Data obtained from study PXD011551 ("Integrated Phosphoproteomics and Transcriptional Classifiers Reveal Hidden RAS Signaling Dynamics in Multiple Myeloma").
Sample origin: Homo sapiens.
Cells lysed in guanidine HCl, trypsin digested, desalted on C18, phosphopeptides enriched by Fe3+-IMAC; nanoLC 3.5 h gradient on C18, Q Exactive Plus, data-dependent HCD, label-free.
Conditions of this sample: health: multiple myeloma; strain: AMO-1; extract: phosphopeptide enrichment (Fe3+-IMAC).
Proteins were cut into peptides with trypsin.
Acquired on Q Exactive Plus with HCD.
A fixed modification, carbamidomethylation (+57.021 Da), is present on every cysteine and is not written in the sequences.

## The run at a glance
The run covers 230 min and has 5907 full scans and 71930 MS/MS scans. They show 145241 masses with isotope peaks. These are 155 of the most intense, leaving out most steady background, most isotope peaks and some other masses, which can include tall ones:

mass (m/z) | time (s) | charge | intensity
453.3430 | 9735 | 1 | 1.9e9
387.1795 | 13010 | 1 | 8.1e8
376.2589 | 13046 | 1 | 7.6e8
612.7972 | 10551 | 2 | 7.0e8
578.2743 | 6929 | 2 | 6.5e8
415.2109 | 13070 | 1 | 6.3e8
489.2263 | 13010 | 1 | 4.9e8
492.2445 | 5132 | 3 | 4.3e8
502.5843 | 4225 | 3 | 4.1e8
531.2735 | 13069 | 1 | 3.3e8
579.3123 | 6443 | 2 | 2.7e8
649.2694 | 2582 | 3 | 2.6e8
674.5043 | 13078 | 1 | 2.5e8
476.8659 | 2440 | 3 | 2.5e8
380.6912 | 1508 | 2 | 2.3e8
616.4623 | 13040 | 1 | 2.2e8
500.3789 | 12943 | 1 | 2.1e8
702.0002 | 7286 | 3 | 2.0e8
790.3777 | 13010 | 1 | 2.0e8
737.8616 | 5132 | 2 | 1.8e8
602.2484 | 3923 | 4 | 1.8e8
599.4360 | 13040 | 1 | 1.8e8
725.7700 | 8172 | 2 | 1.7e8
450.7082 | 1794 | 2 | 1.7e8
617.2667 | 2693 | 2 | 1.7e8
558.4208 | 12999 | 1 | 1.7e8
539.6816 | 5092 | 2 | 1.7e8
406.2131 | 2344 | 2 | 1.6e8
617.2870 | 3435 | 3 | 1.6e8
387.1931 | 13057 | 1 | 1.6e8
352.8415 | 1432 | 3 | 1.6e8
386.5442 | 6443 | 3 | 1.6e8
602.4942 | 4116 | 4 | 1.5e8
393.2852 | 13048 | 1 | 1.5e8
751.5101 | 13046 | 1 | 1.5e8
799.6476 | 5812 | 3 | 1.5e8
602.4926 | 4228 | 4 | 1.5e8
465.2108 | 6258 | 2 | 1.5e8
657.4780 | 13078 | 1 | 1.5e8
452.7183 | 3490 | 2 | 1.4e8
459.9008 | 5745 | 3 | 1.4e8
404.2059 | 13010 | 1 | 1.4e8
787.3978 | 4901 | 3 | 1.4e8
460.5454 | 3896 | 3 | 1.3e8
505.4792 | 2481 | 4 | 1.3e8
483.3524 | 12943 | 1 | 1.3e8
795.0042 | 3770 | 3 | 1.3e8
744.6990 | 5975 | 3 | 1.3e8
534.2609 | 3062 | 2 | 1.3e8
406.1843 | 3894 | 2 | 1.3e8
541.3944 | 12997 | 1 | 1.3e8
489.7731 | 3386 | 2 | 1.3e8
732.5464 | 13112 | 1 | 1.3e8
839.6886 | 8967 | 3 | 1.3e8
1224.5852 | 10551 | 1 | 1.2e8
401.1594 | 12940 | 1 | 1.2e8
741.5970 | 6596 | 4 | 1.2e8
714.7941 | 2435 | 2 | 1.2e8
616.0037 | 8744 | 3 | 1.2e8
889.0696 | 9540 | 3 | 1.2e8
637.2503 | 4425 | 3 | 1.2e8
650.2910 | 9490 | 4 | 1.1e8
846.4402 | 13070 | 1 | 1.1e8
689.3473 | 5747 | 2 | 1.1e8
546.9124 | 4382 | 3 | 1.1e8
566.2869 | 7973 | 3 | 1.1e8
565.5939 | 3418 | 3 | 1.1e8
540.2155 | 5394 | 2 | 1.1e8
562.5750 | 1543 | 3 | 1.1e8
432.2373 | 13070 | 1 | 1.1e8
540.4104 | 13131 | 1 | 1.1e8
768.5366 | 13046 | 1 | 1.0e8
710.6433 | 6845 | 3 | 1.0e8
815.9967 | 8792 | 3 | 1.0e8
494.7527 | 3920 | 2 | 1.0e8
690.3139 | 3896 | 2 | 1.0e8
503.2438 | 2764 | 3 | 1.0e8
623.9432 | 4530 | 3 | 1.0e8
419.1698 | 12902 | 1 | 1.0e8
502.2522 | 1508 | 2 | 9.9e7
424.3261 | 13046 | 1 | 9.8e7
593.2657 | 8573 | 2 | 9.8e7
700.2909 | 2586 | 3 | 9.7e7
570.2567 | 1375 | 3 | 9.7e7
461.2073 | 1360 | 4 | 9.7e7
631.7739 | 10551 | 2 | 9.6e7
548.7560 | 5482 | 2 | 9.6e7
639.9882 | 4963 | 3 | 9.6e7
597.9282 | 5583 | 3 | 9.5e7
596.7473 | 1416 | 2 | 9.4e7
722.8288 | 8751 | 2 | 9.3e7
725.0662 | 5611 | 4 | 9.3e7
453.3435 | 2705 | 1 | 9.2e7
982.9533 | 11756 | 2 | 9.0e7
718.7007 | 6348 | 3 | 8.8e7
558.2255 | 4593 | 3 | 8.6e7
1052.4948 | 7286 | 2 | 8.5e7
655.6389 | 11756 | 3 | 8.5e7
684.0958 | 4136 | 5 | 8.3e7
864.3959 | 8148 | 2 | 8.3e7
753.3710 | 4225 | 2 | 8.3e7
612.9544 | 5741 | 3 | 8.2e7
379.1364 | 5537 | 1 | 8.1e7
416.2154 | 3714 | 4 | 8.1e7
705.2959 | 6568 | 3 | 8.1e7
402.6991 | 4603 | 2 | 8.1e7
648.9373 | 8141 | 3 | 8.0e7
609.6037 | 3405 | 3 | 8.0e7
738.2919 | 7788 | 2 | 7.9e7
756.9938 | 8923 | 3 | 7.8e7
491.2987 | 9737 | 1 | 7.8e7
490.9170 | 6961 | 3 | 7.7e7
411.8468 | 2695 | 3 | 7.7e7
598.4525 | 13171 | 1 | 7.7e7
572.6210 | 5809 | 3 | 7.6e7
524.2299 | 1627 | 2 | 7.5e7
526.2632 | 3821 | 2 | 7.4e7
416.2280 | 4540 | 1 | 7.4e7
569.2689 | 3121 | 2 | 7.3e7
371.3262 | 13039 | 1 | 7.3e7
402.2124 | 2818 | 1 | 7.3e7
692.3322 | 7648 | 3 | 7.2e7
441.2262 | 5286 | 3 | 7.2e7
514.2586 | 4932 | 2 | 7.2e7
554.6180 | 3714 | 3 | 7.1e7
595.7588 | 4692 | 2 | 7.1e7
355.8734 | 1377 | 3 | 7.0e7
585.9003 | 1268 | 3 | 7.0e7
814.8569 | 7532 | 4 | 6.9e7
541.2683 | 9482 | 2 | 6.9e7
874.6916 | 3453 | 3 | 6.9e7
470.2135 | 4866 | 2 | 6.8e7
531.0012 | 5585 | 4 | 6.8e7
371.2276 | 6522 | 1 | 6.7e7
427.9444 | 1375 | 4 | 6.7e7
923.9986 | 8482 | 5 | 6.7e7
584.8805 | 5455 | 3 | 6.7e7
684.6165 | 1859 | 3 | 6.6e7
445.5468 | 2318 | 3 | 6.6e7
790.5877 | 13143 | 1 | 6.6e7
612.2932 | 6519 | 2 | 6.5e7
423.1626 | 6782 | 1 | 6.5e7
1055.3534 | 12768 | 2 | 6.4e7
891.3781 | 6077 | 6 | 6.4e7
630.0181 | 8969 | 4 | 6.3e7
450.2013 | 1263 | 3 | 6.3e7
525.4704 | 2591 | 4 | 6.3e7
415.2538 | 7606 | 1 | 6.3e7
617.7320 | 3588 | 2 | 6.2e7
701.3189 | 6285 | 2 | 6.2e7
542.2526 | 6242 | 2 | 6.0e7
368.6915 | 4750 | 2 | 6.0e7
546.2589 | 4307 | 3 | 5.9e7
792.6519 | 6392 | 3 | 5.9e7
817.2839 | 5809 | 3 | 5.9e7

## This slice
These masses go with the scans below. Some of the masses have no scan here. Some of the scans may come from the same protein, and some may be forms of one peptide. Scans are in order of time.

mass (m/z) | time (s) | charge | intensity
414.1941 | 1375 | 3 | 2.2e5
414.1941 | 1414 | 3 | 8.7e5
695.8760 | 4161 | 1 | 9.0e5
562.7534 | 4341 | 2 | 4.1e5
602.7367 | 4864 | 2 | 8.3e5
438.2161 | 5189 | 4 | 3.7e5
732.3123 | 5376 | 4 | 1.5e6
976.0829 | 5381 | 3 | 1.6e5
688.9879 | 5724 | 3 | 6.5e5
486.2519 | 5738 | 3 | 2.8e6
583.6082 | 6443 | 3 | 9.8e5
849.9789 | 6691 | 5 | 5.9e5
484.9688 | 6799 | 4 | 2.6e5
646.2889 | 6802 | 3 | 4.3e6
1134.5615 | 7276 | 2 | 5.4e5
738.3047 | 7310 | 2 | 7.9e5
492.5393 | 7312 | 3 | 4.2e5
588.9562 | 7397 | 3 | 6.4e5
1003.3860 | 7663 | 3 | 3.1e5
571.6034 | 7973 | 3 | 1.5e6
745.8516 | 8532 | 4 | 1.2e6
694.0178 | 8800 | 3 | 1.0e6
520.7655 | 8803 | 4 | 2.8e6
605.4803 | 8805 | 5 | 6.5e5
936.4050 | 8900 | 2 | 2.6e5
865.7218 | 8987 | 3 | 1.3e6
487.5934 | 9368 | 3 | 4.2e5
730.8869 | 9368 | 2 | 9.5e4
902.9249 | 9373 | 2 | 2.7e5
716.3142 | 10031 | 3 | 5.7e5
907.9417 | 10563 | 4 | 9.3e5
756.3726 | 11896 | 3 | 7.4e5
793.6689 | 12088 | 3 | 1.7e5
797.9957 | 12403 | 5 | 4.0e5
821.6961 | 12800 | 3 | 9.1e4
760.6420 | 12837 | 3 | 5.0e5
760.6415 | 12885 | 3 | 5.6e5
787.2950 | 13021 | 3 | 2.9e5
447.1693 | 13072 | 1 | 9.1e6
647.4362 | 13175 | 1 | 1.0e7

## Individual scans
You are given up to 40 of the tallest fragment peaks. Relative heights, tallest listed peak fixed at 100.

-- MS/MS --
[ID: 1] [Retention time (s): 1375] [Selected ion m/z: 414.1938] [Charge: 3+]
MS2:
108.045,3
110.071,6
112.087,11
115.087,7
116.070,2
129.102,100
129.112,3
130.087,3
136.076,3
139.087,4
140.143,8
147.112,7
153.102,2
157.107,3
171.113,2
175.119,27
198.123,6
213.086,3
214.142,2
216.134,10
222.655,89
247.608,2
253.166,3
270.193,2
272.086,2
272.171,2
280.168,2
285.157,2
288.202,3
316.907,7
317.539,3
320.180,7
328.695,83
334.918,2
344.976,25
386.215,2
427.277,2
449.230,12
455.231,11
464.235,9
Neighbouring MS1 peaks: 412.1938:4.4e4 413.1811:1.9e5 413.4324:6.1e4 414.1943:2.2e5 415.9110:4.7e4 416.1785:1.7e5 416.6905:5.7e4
Putative peptide: SKS[Phospho]SDPDLRR
Confidence: likely, 75%
Not ruled out: SKSS[Phospho]DPDLRR, unlikely, 20%
Interpreted peaks for the leading candidate: imm(R-NH3) (112.087), imm(R) (129.112), y1-H2O (157.107), y1 (175.119), b2-H2O (198.123), internal DP (213.086), y3-NH3++ (214.142), b2 (216.134), y3++ (222.655), internal LR (270.193), y4++ (280.168), b3-H3PO4 (285.157), y5-NH3++ (320.180), y5++ (328.695), y3-NH3 (427.277), y8-H3PO4++ (464.235)

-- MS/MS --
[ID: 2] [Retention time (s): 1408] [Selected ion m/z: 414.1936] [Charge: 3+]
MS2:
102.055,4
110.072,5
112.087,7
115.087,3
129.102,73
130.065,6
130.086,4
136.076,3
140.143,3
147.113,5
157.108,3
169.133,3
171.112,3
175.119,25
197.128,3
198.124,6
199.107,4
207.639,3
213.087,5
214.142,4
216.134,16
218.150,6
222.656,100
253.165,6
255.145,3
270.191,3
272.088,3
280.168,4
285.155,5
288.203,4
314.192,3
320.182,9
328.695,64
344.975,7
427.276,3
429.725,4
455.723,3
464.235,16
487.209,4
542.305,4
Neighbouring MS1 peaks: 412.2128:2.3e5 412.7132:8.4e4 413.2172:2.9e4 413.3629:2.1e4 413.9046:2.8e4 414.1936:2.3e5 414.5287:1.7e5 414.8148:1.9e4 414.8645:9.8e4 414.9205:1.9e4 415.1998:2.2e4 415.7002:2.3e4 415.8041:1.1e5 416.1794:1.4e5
Putative peptide: SKS[Phospho]SDPDLRR
Confidence: probable, 95%
Not ruled out: none
Interpreted peaks: imm(R-NH3) (112.087), y1-H2O (157.108), y1 (175.119), b2-H2O (198.124), b2-NH3 (199.107), internal DP (213.087), y3-NH3++ (214.142), b2 (216.134), y3++ (222.656), internal LR (270.191), y4++ (280.168), b3-H3PO4 (285.155), y2-NH3 (314.192), y5-NH3++ (320.182), y5++ (328.695), y3-NH3 (427.276), y7++ (429.725), y8-H3PO4++ (464.235), y4-NH3 (542.305)

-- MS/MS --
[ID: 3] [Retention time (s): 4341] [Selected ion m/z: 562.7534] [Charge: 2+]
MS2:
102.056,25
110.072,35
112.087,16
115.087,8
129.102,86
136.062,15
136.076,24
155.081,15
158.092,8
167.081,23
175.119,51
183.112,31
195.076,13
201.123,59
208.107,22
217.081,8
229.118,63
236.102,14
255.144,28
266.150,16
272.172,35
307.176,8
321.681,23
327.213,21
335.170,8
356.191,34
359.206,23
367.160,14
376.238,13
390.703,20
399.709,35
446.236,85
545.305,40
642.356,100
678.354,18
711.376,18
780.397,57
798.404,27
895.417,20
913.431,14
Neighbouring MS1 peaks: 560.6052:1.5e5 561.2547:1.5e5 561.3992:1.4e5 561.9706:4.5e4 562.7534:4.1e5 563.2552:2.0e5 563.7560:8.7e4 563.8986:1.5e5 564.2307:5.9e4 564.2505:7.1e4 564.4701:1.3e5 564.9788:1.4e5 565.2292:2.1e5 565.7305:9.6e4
Putative peptide: LDSS[Phospho]PVSSPR
Confidence: confident, 99%
Not ruled out: none
Interpreted peaks: imm(R-NH3) (112.087), y1-NH3 (158.092), y1 (175.119), a2 (201.123), b2 (229.118), y2-NH3 (255.144), y2 (272.172), y6++ (321.681), y7-H3PO4++ (356.191), y3 (359.206), y8-H3PO4++ (399.709), y4 (446.236), y5 (545.305), y6 (642.356), y7-H3PO4 (711.376), y8-H3PO4 (798.404), y9-H3PO4 (913.431)

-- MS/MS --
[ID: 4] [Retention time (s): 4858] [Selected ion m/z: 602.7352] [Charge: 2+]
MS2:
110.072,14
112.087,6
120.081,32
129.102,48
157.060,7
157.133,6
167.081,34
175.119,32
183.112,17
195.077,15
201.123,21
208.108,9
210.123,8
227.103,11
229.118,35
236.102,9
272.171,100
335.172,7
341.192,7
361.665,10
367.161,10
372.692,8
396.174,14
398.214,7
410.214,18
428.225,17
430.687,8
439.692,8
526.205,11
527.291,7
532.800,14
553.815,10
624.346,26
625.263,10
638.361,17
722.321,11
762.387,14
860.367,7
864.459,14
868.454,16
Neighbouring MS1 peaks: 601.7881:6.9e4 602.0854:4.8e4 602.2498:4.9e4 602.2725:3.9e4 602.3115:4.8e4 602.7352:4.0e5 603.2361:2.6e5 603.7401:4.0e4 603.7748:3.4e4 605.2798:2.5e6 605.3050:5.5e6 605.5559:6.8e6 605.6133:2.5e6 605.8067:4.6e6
Against scan 3, the neutral mass is about 79.96 Da heavier. Recurring here: that scan's b2, y1 and y2. Moved by the same mass, divided by the ion's charge: that scan's y4 to 526.205, y6 to 722.321, y6++ to 361.665.
Putative peptide: LDSS[Phospho]PVSS[Phospho]PR
Confidence: probable, 90%
Not ruled out: LDS[Phospho]SPVSS[Phospho]PR, unlikely, 5%
Interpreted peaks for the leading candidate: imm(R-NH3) (112.087), y1 (175.119), a2 (201.123), b2 (229.118), y2 (272.171), y3-H3PO4 (341.192), y6++ (361.665), y7-H3PO4++ (396.174), y4-H3PO4 (428.225), y8-H3PO4++ (439.692), y4 (526.205), y5-H3PO4 (527.291), y6-H3PO4 (624.346), y6 (722.321)

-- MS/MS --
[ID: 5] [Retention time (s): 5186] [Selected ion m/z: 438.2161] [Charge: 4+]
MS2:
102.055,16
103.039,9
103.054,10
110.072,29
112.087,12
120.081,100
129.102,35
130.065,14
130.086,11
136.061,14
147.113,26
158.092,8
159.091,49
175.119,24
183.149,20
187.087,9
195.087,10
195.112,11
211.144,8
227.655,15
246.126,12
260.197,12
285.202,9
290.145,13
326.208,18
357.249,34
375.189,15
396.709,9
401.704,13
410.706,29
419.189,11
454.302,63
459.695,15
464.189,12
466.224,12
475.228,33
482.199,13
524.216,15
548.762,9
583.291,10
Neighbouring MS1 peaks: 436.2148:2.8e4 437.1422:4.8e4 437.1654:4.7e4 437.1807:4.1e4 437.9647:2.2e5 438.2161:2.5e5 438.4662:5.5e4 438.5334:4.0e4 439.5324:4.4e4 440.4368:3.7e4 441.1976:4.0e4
Putative peptide: RKHS[Phospho]EEAEFTPPLK with an M+1 precursor
Confidence: confident, 99%
Not ruled out: none
Interpreted peaks: imm(E) (102.055), imm(H) (110.072), imm(R-NH3) (112.087), imm(F) (120.081), y1-H2O (129.102), y1-NH3 (130.086), y1 (147.113), internal PL-CO (183.149), internal PP (195.112), internal PL (211.144), y4++ (227.655), y2 (260.197), b2 (285.202), y3 (357.249), b6-H3PO4++ (375.189), b7-H3PO4++ (410.706), y4 (454.302), b7++ (459.695), b8-H3PO4++ (475.228), b8++ (524.216), b9-H3PO4++ (548.762)

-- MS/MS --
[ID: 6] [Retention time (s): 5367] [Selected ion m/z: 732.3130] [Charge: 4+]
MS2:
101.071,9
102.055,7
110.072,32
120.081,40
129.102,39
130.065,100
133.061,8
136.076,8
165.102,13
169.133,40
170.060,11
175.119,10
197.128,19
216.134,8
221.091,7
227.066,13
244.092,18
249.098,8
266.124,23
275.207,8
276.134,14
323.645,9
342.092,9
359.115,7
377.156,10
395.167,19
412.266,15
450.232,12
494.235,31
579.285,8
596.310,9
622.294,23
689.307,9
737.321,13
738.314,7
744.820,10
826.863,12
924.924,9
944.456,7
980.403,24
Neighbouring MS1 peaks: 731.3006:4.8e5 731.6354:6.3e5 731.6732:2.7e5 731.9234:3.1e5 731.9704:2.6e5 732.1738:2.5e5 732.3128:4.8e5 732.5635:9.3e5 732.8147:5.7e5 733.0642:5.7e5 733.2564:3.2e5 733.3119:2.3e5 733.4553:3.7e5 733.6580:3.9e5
Putative peptide: HQEVQDQDPVFQGSDSSGYQS[Phospho]DHKK
Confidence: probable, 90%
Not ruled out: none
Interpreted peaks: imm(Q) (101.071), imm(E) (102.055), imm(H) (110.072), imm(F) (120.081), y1-H2O (129.102), imm(Y) (136.076), internal PV-CO (169.133), internal PV (197.128), internal GY (221.091), internal QD (244.092), b2-NH3 (249.098), b2 (266.124), y2 (275.207), internal FQ (276.134), y9+++ (377.156), b3 (395.167), y3 (412.266), b4 (494.235), y5-H3PO4 (596.310), b5 (622.294), y13-H3PO4++ (689.307), b6 (737.321), y15-H3PO4++ (826.863), y17-H3PO4++ (924.924), y8-H3PO4 (944.456), b8 (980.403)

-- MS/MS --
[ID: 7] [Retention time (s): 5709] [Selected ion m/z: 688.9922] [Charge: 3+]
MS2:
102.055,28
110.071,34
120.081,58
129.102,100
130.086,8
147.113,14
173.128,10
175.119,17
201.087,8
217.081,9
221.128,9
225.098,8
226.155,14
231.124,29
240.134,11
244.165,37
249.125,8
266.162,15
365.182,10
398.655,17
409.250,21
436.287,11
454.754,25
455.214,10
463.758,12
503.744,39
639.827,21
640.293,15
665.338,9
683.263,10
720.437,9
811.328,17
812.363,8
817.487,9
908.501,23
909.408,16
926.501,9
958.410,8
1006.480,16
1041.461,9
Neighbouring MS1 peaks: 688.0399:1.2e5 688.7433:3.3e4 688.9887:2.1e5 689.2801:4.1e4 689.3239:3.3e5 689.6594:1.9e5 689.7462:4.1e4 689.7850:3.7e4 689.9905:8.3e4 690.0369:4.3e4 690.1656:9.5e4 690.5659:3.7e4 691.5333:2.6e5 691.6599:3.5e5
Putative peptide: KHSEEAEFTPPLKCS[Phospho]PK
Confidence: probable, 90%
Not ruled out: none
Interpreted peaks: imm(E) (102.055), imm(H) (110.071), imm(F) (120.081), y1-H2O (129.102), y1-NH3 (130.086), y1 (147.113), internal EA (201.087), internal SE (217.081), internal FT-CO (221.128), internal HS (225.098), y2-H2O (226.155), y2 (244.165), internal FT (249.125), b2 (266.162), y8-H3PO4++ (454.754), y7++ (455.214), y8++ (503.744), y6 (812.363), y8-H3PO4 (908.501), b8 (958.410), y8 (1006.480), b9-H2O (1041.461)

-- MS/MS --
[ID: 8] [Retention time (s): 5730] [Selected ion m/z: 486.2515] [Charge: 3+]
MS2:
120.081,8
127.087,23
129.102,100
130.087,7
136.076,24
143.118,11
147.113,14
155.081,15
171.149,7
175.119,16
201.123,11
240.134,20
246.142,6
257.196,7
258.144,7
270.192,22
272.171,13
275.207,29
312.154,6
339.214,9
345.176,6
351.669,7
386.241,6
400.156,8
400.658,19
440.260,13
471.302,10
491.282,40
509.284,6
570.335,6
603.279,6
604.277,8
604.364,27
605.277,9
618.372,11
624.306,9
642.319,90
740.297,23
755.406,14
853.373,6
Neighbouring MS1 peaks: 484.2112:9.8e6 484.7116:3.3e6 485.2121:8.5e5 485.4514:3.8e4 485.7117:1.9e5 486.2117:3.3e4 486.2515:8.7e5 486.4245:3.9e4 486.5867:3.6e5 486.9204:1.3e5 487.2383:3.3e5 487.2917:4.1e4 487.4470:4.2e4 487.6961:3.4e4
Putative peptide: RIS[Phospho]TSDILSEKK
Confidence: possible, 60%
Not ruled out: RIST[Phospho]SDILSEKK, unlikely, 20%; RISTS[Phospho]DILSEKK, unlikely, 20%
Interpreted peaks for the leading candidate: b2-NH3++ (127.087), y1-H2O (129.102), y1-NH3 (130.087), y1 (147.113), internal LS (201.123), internal EK-H2O (240.134), y4++ (246.142), y2-H2O (257.196), internal EK (258.144), b2 (270.192), y2 (275.207), b3-H3PO4 (339.214), internal SEK (345.176), y3-H2O (386.241), b4-H3PO4 (440.260), y4 (491.282), y5 (604.364), b6-H3PO4 (642.319), b6 (740.297), b7-H3PO4 (755.406), b7 (853.373)

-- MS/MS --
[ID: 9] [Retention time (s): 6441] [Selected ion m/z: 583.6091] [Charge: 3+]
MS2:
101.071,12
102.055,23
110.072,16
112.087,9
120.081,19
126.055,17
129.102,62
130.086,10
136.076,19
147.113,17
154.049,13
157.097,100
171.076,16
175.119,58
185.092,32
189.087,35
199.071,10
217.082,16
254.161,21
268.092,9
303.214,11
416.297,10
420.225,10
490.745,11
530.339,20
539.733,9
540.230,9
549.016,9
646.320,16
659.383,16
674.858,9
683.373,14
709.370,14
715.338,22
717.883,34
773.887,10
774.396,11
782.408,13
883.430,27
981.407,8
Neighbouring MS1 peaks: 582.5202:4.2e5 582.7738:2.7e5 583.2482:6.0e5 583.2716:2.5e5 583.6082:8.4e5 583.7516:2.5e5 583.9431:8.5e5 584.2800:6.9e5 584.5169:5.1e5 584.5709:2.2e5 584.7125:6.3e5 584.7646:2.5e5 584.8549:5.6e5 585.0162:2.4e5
Putative peptide: SES[Phospho]FRFQQENLKR
Confidence: confident, 99%
Not ruled out: none
Interpreted peaks: imm(Q) (101.071), imm(E) (102.055), imm(R-NH3) (112.087), imm(F) (120.081), y1 (175.119), a2 (189.087), b2-H2O (199.071), b2 (217.082), y2 (303.214), y3 (416.297), y4 (530.339), y5 (659.383), y10-NH3++ (674.858), y10++ (683.373), y11-H3PO4++ (717.883), y12-H3PO4++ (782.408)

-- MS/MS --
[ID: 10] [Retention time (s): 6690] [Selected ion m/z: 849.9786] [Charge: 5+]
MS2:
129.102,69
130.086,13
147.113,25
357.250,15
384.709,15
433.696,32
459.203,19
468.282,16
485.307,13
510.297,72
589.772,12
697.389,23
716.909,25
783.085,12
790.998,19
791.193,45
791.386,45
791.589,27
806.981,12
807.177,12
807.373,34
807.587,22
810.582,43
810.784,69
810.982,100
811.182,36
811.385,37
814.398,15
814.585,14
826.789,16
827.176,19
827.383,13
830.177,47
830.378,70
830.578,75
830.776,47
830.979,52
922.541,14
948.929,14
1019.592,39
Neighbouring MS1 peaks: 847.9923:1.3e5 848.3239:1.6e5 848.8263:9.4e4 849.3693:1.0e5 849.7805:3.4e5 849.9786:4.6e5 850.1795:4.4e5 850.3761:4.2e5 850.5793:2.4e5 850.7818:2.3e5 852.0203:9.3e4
Putative peptide: unassigned

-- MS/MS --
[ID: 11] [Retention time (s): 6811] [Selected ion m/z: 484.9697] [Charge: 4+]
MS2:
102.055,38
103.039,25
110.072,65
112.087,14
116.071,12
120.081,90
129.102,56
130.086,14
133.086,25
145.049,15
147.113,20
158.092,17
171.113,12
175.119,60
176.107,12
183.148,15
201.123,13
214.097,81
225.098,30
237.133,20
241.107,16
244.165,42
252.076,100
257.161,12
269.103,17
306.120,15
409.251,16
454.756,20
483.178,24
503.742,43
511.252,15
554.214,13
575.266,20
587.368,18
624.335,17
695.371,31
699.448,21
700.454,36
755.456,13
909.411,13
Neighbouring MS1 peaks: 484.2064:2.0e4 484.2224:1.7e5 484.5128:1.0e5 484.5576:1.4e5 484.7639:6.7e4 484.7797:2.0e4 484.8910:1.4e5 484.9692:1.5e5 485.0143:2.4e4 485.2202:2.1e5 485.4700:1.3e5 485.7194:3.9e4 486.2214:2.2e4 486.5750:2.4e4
Compared with scan 7, this peptide measures about 128.11 Da lighter. Recurring here: that scan's y1, y2 and y8++.
Putative peptide: HSEEAEFTPPLKCS[Phospho]PK
Confidence: probable, 90%
Not ruled out: none
Interpreted peaks: imm(E) (102.055), imm(H) (110.072), imm(F) (120.081), y1-H2O (129.102), y1-NH3 (130.086), y1 (147.113), b2 (225.098), y2 (244.165), y8-H3PO4++ (454.756), b4 (483.178), y8++ (503.742), b5 (554.214)

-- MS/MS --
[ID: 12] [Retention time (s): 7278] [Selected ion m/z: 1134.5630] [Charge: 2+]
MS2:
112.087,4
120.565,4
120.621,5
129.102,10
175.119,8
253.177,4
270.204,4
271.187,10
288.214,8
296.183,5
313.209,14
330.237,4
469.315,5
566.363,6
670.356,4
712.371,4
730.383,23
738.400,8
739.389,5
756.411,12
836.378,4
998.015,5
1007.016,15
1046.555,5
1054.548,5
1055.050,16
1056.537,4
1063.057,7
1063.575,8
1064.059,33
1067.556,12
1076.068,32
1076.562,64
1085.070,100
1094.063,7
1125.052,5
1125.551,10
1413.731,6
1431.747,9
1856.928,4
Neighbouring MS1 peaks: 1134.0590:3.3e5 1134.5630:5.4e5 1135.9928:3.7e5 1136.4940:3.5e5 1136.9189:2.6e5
Putative peptide: RRSIQDLTVTGT[Phospho]EPGQVSSR with an M+1 precursor
Confidence: unlikely, 30%
Not ruled out: RRSIQDLTVT[Phospho]GTEPGQVSSR with an M+1 precursor, unlikely, 20%; RRS[Phospho]IQDLTVTGTEPGQVSSR with an M+1 precursor, unlikely, 20%; RRSIQDLT[Phospho]VTGTEPGQVSSR with an M+1 precursor, unlikely, 10%
Interpreted peaks for the leading candidate: imm(R-NH3) (112.087), y1 (175.119), b2-NH3 (296.183), b2 (313.209), y7-H2O (712.371), y7 (730.383), b6-H2O (738.400), b6-NH3 (739.389), b6 (756.411), b19-H3PO4++ (998.015), y19-H3PO4++ (1007.016), precursor-H3PO4++ (1085.070), precursor-H2O++ (1125.052), precursor-NH3++ (1125.551), y14-H3PO4 (1413.731), y18-H3PO4 (1856.928)

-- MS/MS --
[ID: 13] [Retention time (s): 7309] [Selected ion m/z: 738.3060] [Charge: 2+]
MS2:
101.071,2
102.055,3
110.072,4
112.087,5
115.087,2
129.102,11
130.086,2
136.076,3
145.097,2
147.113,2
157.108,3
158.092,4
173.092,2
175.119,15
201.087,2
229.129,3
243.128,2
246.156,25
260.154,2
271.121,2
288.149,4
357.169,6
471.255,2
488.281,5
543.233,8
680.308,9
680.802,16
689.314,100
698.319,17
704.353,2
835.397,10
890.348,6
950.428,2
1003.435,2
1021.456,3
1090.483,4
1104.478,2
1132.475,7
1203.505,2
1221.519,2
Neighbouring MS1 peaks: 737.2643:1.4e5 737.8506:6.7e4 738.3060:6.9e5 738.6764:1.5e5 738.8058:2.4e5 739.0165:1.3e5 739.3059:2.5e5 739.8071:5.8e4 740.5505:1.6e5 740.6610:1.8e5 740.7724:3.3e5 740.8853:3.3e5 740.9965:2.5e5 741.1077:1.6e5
Putative peptide: RMS[Phospho]ADMSEIEAR
Confidence: confident, 99%
Not ruled out: none
Interpreted peaks: imm(E) (102.055), imm(R-NH3) (112.087), y1-H2O (157.108), y1-NH3 (158.092), internal EA-CO (173.092), y1 (175.119), internal EA (201.087), y2-NH3 (229.129), y2 (246.156), a2 (260.154), b2-NH3 (271.121), b2 (288.149), b3-H3PO4 (357.169), y4-NH3 (471.255), y4 (488.281), b5-H3PO4 (543.233), precursor-H3PO4++ (689.314), y6 (704.353), y7 (835.397), b8-H3PO4 (890.348), y8 (950.428), b9-H3PO4 (1003.435), y9 (1021.456), y10-H3PO4 (1090.483), b10-H3PO4 (1132.475), b11-H3PO4 (1203.505), y11-H3PO4 (1221.519)

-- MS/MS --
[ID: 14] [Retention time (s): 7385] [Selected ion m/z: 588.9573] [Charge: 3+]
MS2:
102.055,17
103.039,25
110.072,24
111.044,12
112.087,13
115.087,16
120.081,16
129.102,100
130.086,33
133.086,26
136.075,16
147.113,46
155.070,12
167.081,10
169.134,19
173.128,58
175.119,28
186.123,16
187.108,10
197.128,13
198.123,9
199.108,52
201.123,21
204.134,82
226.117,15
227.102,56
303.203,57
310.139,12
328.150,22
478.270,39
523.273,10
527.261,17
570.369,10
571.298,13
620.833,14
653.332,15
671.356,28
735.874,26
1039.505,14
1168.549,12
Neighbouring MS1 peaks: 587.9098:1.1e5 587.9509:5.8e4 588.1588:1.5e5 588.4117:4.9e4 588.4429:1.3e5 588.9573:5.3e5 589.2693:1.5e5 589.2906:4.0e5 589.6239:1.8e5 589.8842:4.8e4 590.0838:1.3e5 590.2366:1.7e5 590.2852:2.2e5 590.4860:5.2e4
Putative peptide: VPETVADARQS[Phospho]IDVGK
Confidence: confident, 99%
Not ruled out: none
Interpreted peaks: imm(E) (102.055), imm(R-NH3) (112.087), y1-H2O (129.102), y1-NH3 (130.086), y1 (147.113), a2 (169.134), y2-H2O (186.123), y2-NH3 (187.108), b2 (197.128), y2 (204.134), y3 (303.203), internal PET-H2O (310.139), internal PET (328.150), y9-H3PO4++ (478.270), y9++ (527.261), y11-H3PO4++ (571.298), y12-H3PO4++ (620.833), y13-H3PO4++ (671.356), y14-H3PO4++ (735.874)

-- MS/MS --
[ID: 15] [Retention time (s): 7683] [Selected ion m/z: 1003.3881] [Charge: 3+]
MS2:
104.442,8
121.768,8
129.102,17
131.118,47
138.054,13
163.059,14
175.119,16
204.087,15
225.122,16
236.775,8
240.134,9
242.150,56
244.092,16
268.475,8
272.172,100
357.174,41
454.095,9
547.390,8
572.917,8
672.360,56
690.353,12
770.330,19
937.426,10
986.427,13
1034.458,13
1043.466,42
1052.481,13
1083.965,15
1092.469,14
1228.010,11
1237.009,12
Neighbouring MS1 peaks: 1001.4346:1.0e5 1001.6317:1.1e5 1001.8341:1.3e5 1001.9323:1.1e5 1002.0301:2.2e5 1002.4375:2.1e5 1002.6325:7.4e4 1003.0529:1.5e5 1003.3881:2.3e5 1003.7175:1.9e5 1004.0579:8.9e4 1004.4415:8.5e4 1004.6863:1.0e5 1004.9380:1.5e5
Putative peptide: not identified

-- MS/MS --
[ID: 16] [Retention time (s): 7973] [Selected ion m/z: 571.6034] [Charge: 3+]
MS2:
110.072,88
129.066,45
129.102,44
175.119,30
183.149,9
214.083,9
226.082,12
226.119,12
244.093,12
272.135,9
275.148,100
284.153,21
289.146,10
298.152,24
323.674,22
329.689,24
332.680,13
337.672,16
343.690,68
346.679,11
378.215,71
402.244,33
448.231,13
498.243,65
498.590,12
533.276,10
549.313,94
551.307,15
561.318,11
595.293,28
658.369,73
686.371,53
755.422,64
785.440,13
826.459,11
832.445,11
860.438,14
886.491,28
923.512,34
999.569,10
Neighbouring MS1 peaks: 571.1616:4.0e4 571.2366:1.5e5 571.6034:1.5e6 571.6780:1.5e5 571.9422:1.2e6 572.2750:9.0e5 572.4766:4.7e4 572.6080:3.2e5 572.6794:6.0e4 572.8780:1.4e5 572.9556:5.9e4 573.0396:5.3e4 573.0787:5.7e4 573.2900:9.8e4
Putative peptide: SS[Phospho]SEDKITVHFINR
Confidence: possible, 40%
Not ruled out: SSS[Phospho]EDKITVHFINR, unlikely, 35%; S[Phospho]SSEDKITVHFINR, unlikely, 25%
Interpreted peaks for the leading candidate: imm(H) (110.072), y1 (175.119), b3-H3PO4 (244.093), y2-NH3 (272.135), y5++ (343.690), y3 (402.244), y4 (549.313), y5 (686.371), y6 (785.440), y7 (886.491), y8 (999.569)

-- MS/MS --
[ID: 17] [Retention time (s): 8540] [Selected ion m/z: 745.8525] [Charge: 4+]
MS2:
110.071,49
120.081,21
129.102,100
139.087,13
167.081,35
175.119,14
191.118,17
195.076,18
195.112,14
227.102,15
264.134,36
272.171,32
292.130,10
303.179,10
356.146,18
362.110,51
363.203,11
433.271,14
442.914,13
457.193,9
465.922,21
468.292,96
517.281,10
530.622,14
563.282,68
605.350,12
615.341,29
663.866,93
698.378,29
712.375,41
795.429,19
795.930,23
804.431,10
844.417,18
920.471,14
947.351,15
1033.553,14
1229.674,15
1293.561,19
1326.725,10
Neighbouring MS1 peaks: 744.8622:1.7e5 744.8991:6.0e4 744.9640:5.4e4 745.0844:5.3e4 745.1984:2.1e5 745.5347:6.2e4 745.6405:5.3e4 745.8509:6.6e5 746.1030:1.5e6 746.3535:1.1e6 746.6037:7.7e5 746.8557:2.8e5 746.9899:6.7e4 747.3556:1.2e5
Putative peptide: AFKPEETSSNSDPPS[Phospho]PPVLNNSHPVPR
Confidence: probable, 90%
Not ruled out: none
Interpreted peaks: imm(H) (110.071), imm(F) (120.081), y1 (175.119), a2 (191.118), internal PP (195.112), internal PE (227.102), y2 (272.171), y5++ (303.179), internal PEE (356.146), internal PPS[Phospho] (362.110), y12+++ (442.914), internal PEET (457.193), y4 (468.292), y9++ (517.281), y15+++ (563.282), y5 (605.350), y11++ (615.341), y12++ (663.866), y13-H3PO4++ (698.378), y15-H3PO4++ (795.429), y15-H3PO4++ isotope (795.930), y15++ (844.417), y8 (920.471), y9 (1033.553), y11 (1229.674), b12 (1293.561), y12 (1326.725)

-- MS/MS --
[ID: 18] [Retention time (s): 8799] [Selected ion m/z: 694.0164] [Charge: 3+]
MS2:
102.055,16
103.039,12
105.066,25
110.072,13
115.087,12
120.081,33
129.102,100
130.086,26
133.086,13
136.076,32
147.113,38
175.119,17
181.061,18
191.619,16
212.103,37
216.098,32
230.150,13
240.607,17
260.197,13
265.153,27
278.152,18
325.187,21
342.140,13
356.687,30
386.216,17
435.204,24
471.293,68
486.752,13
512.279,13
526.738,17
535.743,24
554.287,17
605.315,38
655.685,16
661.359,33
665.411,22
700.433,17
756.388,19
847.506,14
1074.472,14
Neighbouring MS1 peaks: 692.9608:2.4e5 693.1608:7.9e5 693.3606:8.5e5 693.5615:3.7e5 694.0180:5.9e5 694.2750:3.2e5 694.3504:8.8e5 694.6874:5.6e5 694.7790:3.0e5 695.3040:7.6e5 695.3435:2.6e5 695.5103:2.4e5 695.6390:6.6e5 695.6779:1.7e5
Putative peptide: RRS[Phospho]FLESNYFTKPNLK
Confidence: confident, 99%
Not ruled out: none
Interpreted peaks: imm(E) (102.055), imm(F) (120.081), y1-H2O (129.102), y1-NH3 (130.086), imm(Y) (136.076), y1 (147.113), b3-H3PO4++ (191.619), internal PN (212.103), internal TK (230.150), b3++ (240.607), y2 (260.197), b4-H3PO4++ (265.153), internal PNL (325.187), b6-H3PO4++ (386.216), b6++ (435.204), y4 (471.293), b8-H3PO4++ (486.752), b8-H2O++ (526.738), b8++ (535.743), precursor-H3PO4+++ (661.359), y6 (700.433), b12-H3PO4++ (756.388), y7 (847.506)

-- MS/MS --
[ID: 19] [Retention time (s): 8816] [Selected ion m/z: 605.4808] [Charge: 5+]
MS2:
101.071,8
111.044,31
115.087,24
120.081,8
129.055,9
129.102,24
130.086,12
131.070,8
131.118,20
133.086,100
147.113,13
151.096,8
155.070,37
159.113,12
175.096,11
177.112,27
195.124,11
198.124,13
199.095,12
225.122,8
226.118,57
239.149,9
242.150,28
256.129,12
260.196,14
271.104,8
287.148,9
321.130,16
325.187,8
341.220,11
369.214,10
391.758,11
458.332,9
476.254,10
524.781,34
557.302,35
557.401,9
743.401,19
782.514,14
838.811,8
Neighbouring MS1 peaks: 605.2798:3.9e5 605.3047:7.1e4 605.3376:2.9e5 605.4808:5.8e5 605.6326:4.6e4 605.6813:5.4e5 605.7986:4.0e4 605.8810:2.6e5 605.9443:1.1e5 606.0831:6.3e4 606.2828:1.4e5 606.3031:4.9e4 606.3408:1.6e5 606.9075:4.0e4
Putative peptide: not identified

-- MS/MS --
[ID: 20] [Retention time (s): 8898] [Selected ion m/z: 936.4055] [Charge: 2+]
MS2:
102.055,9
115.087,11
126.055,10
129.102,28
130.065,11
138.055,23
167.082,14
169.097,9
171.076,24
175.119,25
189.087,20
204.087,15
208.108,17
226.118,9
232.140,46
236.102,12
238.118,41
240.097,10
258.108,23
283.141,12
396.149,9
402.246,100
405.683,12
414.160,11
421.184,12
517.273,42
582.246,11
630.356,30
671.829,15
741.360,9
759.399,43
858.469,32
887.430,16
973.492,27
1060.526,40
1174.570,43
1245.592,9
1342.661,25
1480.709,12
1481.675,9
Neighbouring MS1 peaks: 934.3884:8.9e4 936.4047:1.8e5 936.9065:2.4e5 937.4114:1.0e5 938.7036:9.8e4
Putative peptide: TSSSS[Phospho]PANSDVEIDGIGR
Confidence: possible, 60%
Not ruled out: TSS[Phospho]SSPANSDVEIDGIGR, unlikely, 25%; TSSS[Phospho]SPANSDVEIDGIGR, unlikely, 15%
Interpreted peaks for the leading candidate: imm(E) (102.055), internal PA (169.097), b2-H2O (171.076), y1 (175.119), b2 (189.087), y2 (232.140), b3-H2O (258.108), internal PAN (283.141), y4 (402.246), y5 (517.273), y6 (630.356), y13++ (671.829), y7 (759.399), y8 (858.469), y9 (973.492), y10 (1060.526), y11 (1174.570), y13 (1342.661)

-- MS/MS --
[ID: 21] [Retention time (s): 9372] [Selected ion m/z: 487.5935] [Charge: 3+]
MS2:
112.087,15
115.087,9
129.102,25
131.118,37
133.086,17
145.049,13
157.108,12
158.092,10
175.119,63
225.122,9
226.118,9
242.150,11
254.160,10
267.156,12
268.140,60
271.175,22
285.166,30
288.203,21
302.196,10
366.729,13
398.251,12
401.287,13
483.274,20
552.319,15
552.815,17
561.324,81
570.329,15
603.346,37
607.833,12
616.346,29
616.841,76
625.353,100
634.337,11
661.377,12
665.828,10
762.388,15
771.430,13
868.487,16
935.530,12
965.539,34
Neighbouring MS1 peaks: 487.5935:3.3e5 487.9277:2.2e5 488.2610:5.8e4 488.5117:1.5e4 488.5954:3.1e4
Putative peptide: LQRPPS[Phospho]VDSIIR
Confidence: confident, 98%
Not ruled out: none
Interpreted peaks: imm(R-NH3) (112.087), y1-H2O (157.108), y1-NH3 (158.092), y1 (175.119), b2-NH3 (225.122), b2 (242.150), internal RP (254.160), y2-NH3 (271.175), internal QR (285.166), y2 (288.203), b3 (398.251), y3 (401.287), y9-H3PO4++ (483.274), y10-H3PO4++ (561.324), y5 (603.346), y11-H3PO4++ (625.353), b6-H3PO4 (661.377), y11-NH3++ (665.828), y7-H3PO4 (771.430), y8-H3PO4 (868.487), y9-H3PO4 (965.539)

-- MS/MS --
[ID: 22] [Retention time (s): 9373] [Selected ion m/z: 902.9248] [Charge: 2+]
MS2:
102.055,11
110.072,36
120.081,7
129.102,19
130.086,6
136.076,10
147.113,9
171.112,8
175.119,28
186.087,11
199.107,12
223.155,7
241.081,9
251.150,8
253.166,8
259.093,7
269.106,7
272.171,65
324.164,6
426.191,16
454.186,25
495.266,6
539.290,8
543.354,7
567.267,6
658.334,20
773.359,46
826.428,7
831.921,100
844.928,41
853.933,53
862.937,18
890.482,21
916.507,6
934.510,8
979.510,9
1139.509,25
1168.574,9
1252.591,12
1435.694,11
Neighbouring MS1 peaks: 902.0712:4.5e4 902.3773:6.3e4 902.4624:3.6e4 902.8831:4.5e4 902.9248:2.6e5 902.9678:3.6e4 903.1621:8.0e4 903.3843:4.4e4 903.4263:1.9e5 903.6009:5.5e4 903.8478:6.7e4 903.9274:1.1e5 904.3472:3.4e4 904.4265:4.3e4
Putative peptide: LRLCDDGPQLPTS[Phospho]PR
Confidence: probable, 85%
Not ruled out: none
Interpreted peaks: y1 (175.119), b2-NH3 (253.166), y2 (272.171), y5-H3PO4 (539.290), b5 (658.334), b6 (773.359), precursor-H3PO4++ (853.933), y9-H3PO4 (934.510), b10 (1168.574), b13-H3PO4 (1435.694)

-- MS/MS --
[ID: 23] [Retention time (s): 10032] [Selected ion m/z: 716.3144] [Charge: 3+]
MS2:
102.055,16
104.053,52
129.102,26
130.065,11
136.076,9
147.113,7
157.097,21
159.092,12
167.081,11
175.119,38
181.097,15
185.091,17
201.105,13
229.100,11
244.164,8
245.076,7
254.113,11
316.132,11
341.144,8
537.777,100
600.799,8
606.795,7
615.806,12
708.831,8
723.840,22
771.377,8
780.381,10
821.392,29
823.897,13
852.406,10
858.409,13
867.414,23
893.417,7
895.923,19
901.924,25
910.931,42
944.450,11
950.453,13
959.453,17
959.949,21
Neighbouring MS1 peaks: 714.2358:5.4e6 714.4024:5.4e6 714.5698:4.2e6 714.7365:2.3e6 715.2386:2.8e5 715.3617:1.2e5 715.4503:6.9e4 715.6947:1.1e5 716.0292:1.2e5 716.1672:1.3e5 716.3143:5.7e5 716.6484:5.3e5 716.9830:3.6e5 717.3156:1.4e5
Putative peptide: MPSSSLSESS[Phospho]PRPSFWER
Confidence: probable, 90%
Not ruled out: MPSSSLSES[Phospho]SPRPSFWER, unlikely, 10%
Interpreted peaks for the leading candidate: imm(E) (102.055), imm(M) (104.053), internal PS-CO (157.097), imm(W) (159.092), internal PS-H2O (167.081), y1 (175.119), internal PS (185.091), a2 (201.105), b2 (229.100), b3 (316.132), y8++ (537.777), y10-H3PO4++ (615.806), y12-H3PO4++ (723.840), y13-H3PO4++ (780.381), y6 (821.392), y14-H3PO4++ (823.897), y15-H3PO4++ (867.414), y16-H3PO4++ (910.931), y17-H3PO4++ (959.453), y17-H3PO4++ isotope (959.949)

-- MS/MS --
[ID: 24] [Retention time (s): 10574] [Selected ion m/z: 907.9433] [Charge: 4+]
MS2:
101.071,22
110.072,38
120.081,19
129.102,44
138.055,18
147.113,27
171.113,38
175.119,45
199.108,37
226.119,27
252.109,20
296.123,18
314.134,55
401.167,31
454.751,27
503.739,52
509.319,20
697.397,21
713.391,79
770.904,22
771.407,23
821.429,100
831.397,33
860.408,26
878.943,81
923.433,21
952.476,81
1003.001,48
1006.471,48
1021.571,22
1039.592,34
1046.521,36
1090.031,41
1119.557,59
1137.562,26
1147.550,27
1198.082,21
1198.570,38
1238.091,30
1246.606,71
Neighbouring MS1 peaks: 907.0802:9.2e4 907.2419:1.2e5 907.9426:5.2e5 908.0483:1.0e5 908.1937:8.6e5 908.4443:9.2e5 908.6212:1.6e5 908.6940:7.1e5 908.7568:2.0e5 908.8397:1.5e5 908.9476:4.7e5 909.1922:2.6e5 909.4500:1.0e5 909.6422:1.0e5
Putative peptide: T[Phospho]GLSRSLQTLPTDSSTFDTDTFCPPRPKPVAR
Confidence: unlikely, 35%
Not ruled out: TGLS[Phospho]RSLQTLPTDSSTFDTDTFCPPRPKPVAR, unlikely, 25%; TGLSRS[Phospho]LQTLPTDSSTFDTDTFCPPRPKPVAR, unlikely, 25%
Interpreted peaks for the leading candidate: imm(Q) (101.071), imm(F) (120.081), internal GL (171.113), y1 (175.119), internal PT (199.108), internal PTD-H2O (296.123), internal PTD (314.134), internal PTDS (401.167), b9-H2O++ (503.739), y9++ (509.319), b7-H3PO4 (697.397), y12++ (713.391), y13++ (770.904), y13++ isotope (771.407), y14++ (821.429), y22+++ (831.397), y15++ (878.943), b8 (923.433), y16++ (952.476), y17++ (1003.001), b9-H2O (1006.471), b10-H3PO4 (1039.592), y18++ (1046.521), y19++ (1090.031), b10-H2O (1119.557), b10 (1137.562), y20++ (1147.550), y22-NH3++ (1238.091), y22++ (1246.606)

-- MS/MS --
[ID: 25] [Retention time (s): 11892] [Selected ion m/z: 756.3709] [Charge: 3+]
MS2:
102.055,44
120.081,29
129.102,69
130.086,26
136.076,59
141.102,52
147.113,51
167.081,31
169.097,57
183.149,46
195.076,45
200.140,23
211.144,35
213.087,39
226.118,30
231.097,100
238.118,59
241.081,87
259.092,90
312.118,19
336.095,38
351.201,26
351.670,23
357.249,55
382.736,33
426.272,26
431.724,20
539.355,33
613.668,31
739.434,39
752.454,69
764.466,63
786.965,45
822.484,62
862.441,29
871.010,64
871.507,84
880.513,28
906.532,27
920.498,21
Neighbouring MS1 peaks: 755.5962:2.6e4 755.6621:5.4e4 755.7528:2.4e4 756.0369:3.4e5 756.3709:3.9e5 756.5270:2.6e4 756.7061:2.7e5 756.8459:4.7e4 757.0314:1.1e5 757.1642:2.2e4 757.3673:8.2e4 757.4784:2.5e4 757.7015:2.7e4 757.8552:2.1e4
Putative peptide: EELLANT[Phospho]ELVEHIT[Phospho]AALIK
Confidence: possible, 60%
Not ruled out: none
Interpreted peaks: a1 (102.055), y1-H2O (129.102), y1-NH3 (130.086), y1 (147.113), a2 (231.097), b2-H2O (241.081), b2 (259.092)

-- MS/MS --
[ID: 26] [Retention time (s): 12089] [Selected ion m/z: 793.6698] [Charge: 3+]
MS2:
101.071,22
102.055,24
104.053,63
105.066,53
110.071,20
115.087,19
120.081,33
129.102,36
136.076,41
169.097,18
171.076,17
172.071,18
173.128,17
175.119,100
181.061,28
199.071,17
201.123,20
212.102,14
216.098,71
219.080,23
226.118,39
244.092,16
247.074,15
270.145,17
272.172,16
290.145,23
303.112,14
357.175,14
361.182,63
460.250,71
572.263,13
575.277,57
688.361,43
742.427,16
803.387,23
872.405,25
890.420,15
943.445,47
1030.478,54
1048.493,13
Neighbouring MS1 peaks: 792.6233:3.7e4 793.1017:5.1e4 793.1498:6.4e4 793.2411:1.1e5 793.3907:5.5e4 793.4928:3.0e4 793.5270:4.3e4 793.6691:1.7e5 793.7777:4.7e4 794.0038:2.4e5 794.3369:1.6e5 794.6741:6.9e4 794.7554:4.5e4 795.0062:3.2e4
Putative peptide: SQSSSLLDMGNMSAS[Phospho]DLDVADR
Confidence: likely, 70%
Not ruled out: SQSSSLLDMGNMS[Phospho]ASDLDVADR, unlikely, 15%
Interpreted peaks for the leading candidate: imm(Q) (101.071), imm(M) (104.053), internal GN (172.071), internal SL-CO (173.128), y1 (175.119), b2-NH3 (199.071), internal SL (201.123), b2 (216.098), internal MS (219.080), internal DM (247.074), y2 (290.145), internal MGN (303.112), y3 (361.182), y4 (460.250), b6-H2O (572.263), y5 (575.277), y6 (688.361), y7 (803.387), y8-H3PO4 (872.405), y9-H3PO4 (943.445), y10-H3PO4 (1030.478)

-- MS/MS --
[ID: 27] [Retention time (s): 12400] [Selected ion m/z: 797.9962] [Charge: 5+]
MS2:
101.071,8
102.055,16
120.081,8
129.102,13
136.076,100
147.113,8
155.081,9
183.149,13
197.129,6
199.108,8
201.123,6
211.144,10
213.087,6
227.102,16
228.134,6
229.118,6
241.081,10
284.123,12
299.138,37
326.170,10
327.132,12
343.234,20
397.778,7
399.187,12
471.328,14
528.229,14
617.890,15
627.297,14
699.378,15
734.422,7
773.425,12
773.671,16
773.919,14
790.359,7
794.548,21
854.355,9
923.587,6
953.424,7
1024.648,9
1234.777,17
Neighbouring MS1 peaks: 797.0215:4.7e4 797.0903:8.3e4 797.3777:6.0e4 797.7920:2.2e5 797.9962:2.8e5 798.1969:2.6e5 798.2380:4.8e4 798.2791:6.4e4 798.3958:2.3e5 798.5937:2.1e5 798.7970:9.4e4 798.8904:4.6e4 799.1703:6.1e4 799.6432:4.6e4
Putative peptide: YYPTAEEVY[Phospho]GPEVETIVQEEDTQPLTEPIIKPVK with an M+1 precursor
Confidence: possible, 45%
Not ruled out: YYPTAEEVYGPEVET[Phospho]IVQEEDTQPLTEPIIKPVK with an M+1 precursor, unlikely, 25%; YYPTAEEVYGPEVETIVQEEDT[Phospho]QPLTEPIIKPVK with an M+1 precursor, unlikely, 20%
Interpreted peaks for the leading candidate: imm(Q) (101.071), imm(E) (102.055), y1-H2O (129.102), imm(Y) (136.076), y1 (147.113), internal GP (155.081), internal PL-CO (183.149), internal PV (197.129), internal PT (199.108), internal EV-CO (201.123), internal PL (211.144), internal PE (227.102), internal VQ (228.134), internal EV (229.118), internal GPE (284.123), a2 (299.138), internal PEV (326.170), b2 (327.132), y3 (343.234), y7++ (397.778), internal PTAE (399.187), y4 (471.328), internal PTAEE (528.229), y11++ (617.890), internal PTAEEV (627.297), y7 (794.548), b7 (854.355), y8 (923.587), b8 (953.424), y9 (1024.648), y11 (1234.777)

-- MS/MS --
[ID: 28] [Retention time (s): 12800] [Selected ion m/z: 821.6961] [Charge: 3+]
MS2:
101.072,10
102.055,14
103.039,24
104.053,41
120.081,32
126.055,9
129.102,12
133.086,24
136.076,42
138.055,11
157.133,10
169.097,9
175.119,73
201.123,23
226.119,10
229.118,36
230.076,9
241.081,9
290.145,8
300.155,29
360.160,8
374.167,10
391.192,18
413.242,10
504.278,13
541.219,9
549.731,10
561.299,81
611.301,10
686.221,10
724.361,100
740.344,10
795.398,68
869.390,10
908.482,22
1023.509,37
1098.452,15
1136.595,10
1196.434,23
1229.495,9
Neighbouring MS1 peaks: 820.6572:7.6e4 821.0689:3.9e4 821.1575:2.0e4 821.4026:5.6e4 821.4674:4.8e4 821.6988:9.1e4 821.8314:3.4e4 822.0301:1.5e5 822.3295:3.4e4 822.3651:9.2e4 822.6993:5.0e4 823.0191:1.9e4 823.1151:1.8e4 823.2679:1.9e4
Putative peptide: LDAIT[Phospho]DEENDMLDLAYGLTDR
Confidence: confident, 99%
Not ruled out: none
Interpreted peaks: imm(E) (102.055), imm(M) (104.053), imm(Y) (136.076), y1 (175.119), a2 (201.123), b2 (229.118), internal ND (230.076), y2 (290.145), b3 (300.155), internal DML (360.160), y3-NH3 (374.167), y3 (391.192), b4 (413.242), y4 (504.278), y5 (561.299), b6-H3PO4 (611.301), y6 (724.361), b7-H3PO4 (740.344), y7 (795.398), b8-H3PO4 (869.390), y8 (908.482), y9 (1023.509), b10-H3PO4 (1098.452), y10 (1136.595), b10 (1196.434), b11-H3PO4 (1229.495)

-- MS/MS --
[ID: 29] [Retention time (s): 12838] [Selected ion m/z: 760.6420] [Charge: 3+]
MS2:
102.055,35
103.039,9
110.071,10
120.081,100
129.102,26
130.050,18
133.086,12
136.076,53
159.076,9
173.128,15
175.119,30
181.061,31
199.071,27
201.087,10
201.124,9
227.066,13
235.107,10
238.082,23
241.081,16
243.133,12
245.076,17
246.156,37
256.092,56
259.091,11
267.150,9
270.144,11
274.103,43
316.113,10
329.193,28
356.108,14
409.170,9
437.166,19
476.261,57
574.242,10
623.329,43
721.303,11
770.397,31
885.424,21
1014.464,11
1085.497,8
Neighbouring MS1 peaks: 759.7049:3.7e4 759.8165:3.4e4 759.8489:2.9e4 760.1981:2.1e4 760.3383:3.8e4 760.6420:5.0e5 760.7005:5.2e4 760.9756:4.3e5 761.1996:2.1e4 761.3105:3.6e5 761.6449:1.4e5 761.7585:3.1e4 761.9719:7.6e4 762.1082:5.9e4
Putative peptide: [Acetyl]-SSGYSSLEEDAEDFFFT[Phospho]AR
Confidence: confident, 99%
Not ruled out: none
Interpreted peaks: a1 (102.055), imm(F) (120.081), b1 (130.050), imm(Y) (136.076), internal SL-CO (173.128), y1 (175.119), b2-H2O (199.071), internal AE (201.087), internal SL (201.124), internal ED-H2O (227.066), internal EE-H2O (241.081), internal LE (243.133), internal ED (245.076), y2 (246.156), b3-H2O (256.092), internal EE (259.091), b3 (274.103), internal EDA (316.113), y3-H3PO4 (329.193), a4 (409.170), b4 (437.166), y4-H3PO4 (476.261), y4 (574.242), y5-H3PO4 (623.329), y5 (721.303), y6-H3PO4 (770.397), y7-H3PO4 (885.424), y8-H3PO4 (1014.464), y9-H3PO4 (1085.497)

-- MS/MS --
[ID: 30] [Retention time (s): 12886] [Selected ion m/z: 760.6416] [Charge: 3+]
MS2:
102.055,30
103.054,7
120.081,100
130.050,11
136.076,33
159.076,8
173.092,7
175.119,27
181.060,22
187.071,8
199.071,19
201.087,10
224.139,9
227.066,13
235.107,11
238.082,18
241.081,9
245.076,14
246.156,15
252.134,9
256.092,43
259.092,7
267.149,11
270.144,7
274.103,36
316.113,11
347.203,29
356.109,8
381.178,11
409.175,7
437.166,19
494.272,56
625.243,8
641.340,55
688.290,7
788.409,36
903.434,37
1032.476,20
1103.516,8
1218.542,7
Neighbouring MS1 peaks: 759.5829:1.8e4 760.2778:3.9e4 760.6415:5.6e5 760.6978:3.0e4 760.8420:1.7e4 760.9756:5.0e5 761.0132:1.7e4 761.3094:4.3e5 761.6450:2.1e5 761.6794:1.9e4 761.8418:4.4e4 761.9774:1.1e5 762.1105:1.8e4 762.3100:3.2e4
Same precursor as scan 29. A modification may sit on another residue here, which would move the fragments between the two sites. Shared peaks include that scan's b1, b3, b4, y1 and y2.
Putative peptide: [Acetyl]-SSGYSS[Phospho]LEEDAEDFFFTAR
Confidence: likely, 80%
Not ruled out: [Acetyl]-SSGYS[Phospho]SLEEDAEDFFFTAR, unlikely, 20%
Interpreted peaks for the leading candidate: a1 (102.055), imm(F) (120.081), b1 (130.050), imm(Y) (136.076), internal DA-CO (159.076), internal TA (173.092), y1 (175.119), internal DA (187.071), b2-H2O (199.071), internal AE (201.087), internal ED-H2O (227.066), internal EE-H2O (241.081), internal ED (245.076), y2 (246.156), b3-H2O (256.092), internal EE (259.092), b3 (274.103), internal EDA (316.113), y3 (347.203), a4 (409.175), b4 (437.166), y4 (494.272), y5 (641.340), y6 (788.409), y7 (903.434), y8 (1032.476), y9 (1103.516), y10 (1218.542)

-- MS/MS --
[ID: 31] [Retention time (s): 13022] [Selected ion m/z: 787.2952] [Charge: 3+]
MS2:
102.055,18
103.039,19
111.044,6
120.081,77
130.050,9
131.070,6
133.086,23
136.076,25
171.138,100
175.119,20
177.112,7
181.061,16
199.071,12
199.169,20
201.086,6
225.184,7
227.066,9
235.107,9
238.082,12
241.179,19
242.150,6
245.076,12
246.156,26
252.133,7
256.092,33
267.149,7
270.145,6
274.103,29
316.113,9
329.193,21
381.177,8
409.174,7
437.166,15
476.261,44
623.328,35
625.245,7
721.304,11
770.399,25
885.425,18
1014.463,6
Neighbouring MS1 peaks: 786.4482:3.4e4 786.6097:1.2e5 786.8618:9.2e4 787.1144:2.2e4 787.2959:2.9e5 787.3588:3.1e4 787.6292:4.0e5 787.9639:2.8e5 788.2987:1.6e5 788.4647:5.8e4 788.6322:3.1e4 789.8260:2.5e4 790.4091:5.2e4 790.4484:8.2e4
Relative to scan 29, this peptide measures about 79.96 Da heavier. Recurring here: that scan's b1, b3, b4, y1, y2 and y5.
Putative peptide: [Acetyl]-SSGYSS[Phospho]LEEDAEDFFFT[Phospho]AR
Confidence: likely, 75%
Not ruled out: [Acetyl]-SSGYS[Phospho]SLEEDAEDFFFT[Phospho]AR, unlikely, 20%
Interpreted peaks for the leading candidate: a1 (102.055), imm(F) (120.081), b1 (130.050), imm(Y) (136.076), y1 (175.119), b2-H2O (199.071), internal AE (201.086), internal ED-H2O (227.066), internal ED (245.076), y2 (246.156), b3-H2O (256.092), b3 (274.103), internal EDA (316.113), y3-H3PO4 (329.193), a4 (409.174), b4 (437.166), y4-H3PO4 (476.261), y5-H3PO4 (623.328), y5 (721.304), y6-H3PO4 (770.399), y7-H3PO4 (885.425), y8-H3PO4 (1014.463)

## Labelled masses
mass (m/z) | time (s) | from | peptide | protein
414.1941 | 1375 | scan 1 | SKS[Phospho]SDPDLRR (site uncertain) | ZFC3H1
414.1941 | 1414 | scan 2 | SKS[Phospho]SDPDLRR | ZFC3H1
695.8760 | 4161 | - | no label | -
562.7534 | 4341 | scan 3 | LDSS[Phospho]PVSSPR | ZFC3H1
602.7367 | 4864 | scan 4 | LDSS[Phospho]PVSS[Phospho]PR (site uncertain) | ZFC3H1
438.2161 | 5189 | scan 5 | RKHS[Phospho]EEAEFTPPLK with an M+1 precursor | POLR1F
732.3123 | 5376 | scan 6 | HQEVQDQDPVFQGSDSSGYQS[Phospho]DHKK | POLR1F
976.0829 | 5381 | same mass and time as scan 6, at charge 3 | HQEVQDQDPVFQGSDSSGYQS[Phospho]DHKK | POLR1F
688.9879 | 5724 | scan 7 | KHSEEAEFTPPLKCS[Phospho]PK | POLR1F
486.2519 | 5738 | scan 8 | RIS[Phospho]TSDILSEKK (site uncertain) | ZFC3H1
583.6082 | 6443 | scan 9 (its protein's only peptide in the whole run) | SES[Phospho]FRFQQENLKR | PIK3AP1 (rests on one peptide)
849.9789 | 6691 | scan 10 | no label | -
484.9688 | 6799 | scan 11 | HSEEAEFTPPLKCS[Phospho]PK | POLR1F
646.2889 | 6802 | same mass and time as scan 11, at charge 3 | HSEEAEFTPPLKCS[Phospho]PK | POLR1F
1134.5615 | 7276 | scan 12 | RRSIQDLTVTGT[Phospho]EPGQVSSR with an M+1 precursor (only a guess) | MAP3K7, if the peptide is right
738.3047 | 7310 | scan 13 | RMS[Phospho]ADMSEIEAR | MAP3K7
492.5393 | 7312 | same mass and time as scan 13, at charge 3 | RMS[Phospho]ADMSEIEAR | MAP3K7
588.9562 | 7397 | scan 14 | VPETVADARQS[Phospho]IDVGK | FDX1
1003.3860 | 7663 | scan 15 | no label | -
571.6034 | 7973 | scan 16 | SS[Phospho]SEDKITVHFINR (site uncertain) | FDX1
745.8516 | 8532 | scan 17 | AFKPEETSSNSDPPS[Phospho]PPVLNNSHPVPR | ZFC3H1
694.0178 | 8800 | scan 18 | RRS[Phospho]FLESNYFTKPNLK | ZFC3H1
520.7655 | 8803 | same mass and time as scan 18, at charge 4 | RRS[Phospho]FLESNYFTKPNLK | ZFC3H1
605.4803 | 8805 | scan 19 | no label | -
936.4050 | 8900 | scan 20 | TSSSS[Phospho]PANSDVEIDGIGR (site uncertain) | ZFC3H1
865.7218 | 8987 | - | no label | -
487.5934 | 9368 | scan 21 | LQRPPS[Phospho]VDSIIR | CSPP1
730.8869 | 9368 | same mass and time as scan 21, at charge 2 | LQRPPS[Phospho]VDSIIR | CSPP1
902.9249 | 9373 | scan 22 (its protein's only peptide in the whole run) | LRLCDDGPQLPTS[Phospho]PR | SORBS3 (rests on one peptide)
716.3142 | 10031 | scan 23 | MPSSSLSESS[Phospho]PRPSFWER (site uncertain) | ZFC3H1
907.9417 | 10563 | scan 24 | T[Phospho]GLSRSLQTLPTDSSTFDTDTFCPPRPKPVAR (site uncertain) | MIEF1
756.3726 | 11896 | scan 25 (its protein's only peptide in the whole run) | EELLANT[Phospho]ELVEHIT[Phospho]AALIK (uncertain) | IFT172, if the peptide is right (rests on one peptide)
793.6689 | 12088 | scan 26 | SQSSSLLDMGNMSAS[Phospho]DLDVADR (site uncertain) | EXOC1
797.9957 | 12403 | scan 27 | YYPTAEEVY[Phospho]GPEVETIVQEEDTQPLTEPIIKPVK with an M+1 precursor (site uncertain) | EFTUD2
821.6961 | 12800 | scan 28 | LDAIT[Phospho]DEENDMLDLAYGLTDR | FDX1
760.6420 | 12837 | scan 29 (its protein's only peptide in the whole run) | [Acetyl]-SSGYSSLEEDAEDFFFT[Phospho]AR | RASSF3 (rests on one peptide)
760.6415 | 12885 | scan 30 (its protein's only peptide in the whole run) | [Acetyl]-SSGYSS[Phospho]LEEDAEDFFFTAR (site uncertain) | RASSF3 (rests on one peptide)
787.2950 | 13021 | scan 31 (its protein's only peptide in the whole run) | [Acetyl]-SSGYSS[Phospho]LEEDAEDFFFT[Phospho]AR (site uncertain) | RASSF3 (rests on one peptide)
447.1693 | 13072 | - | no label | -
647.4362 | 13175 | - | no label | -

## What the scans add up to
- Scans 1, 2, 3, 4, 8, 17, 18, 20 and 23: 7 peptides of Zinc finger C3H1 domain-containing protein (ZFC3H1, O60293). These scans cover residues 119-136, 350-361, 500-509, 641-667, 801-818, 946-955 and 1044-1059 of its 1989 residues.
- Scans 5, 6, 7 and 11: 4 peptides of DNA-directed RNA polymerase I subunit RPA43 (POLR1F, Q3B726). These scans cover residues 284-308 and 313-330 of its 338 residues.
- Scans 14, 16 and 28: 3 peptides of Adrenodoxin, mitochondrial (FDX1, P10109). These scans cover residues 61-74, 127-147 and 167-182 of its 184 residues.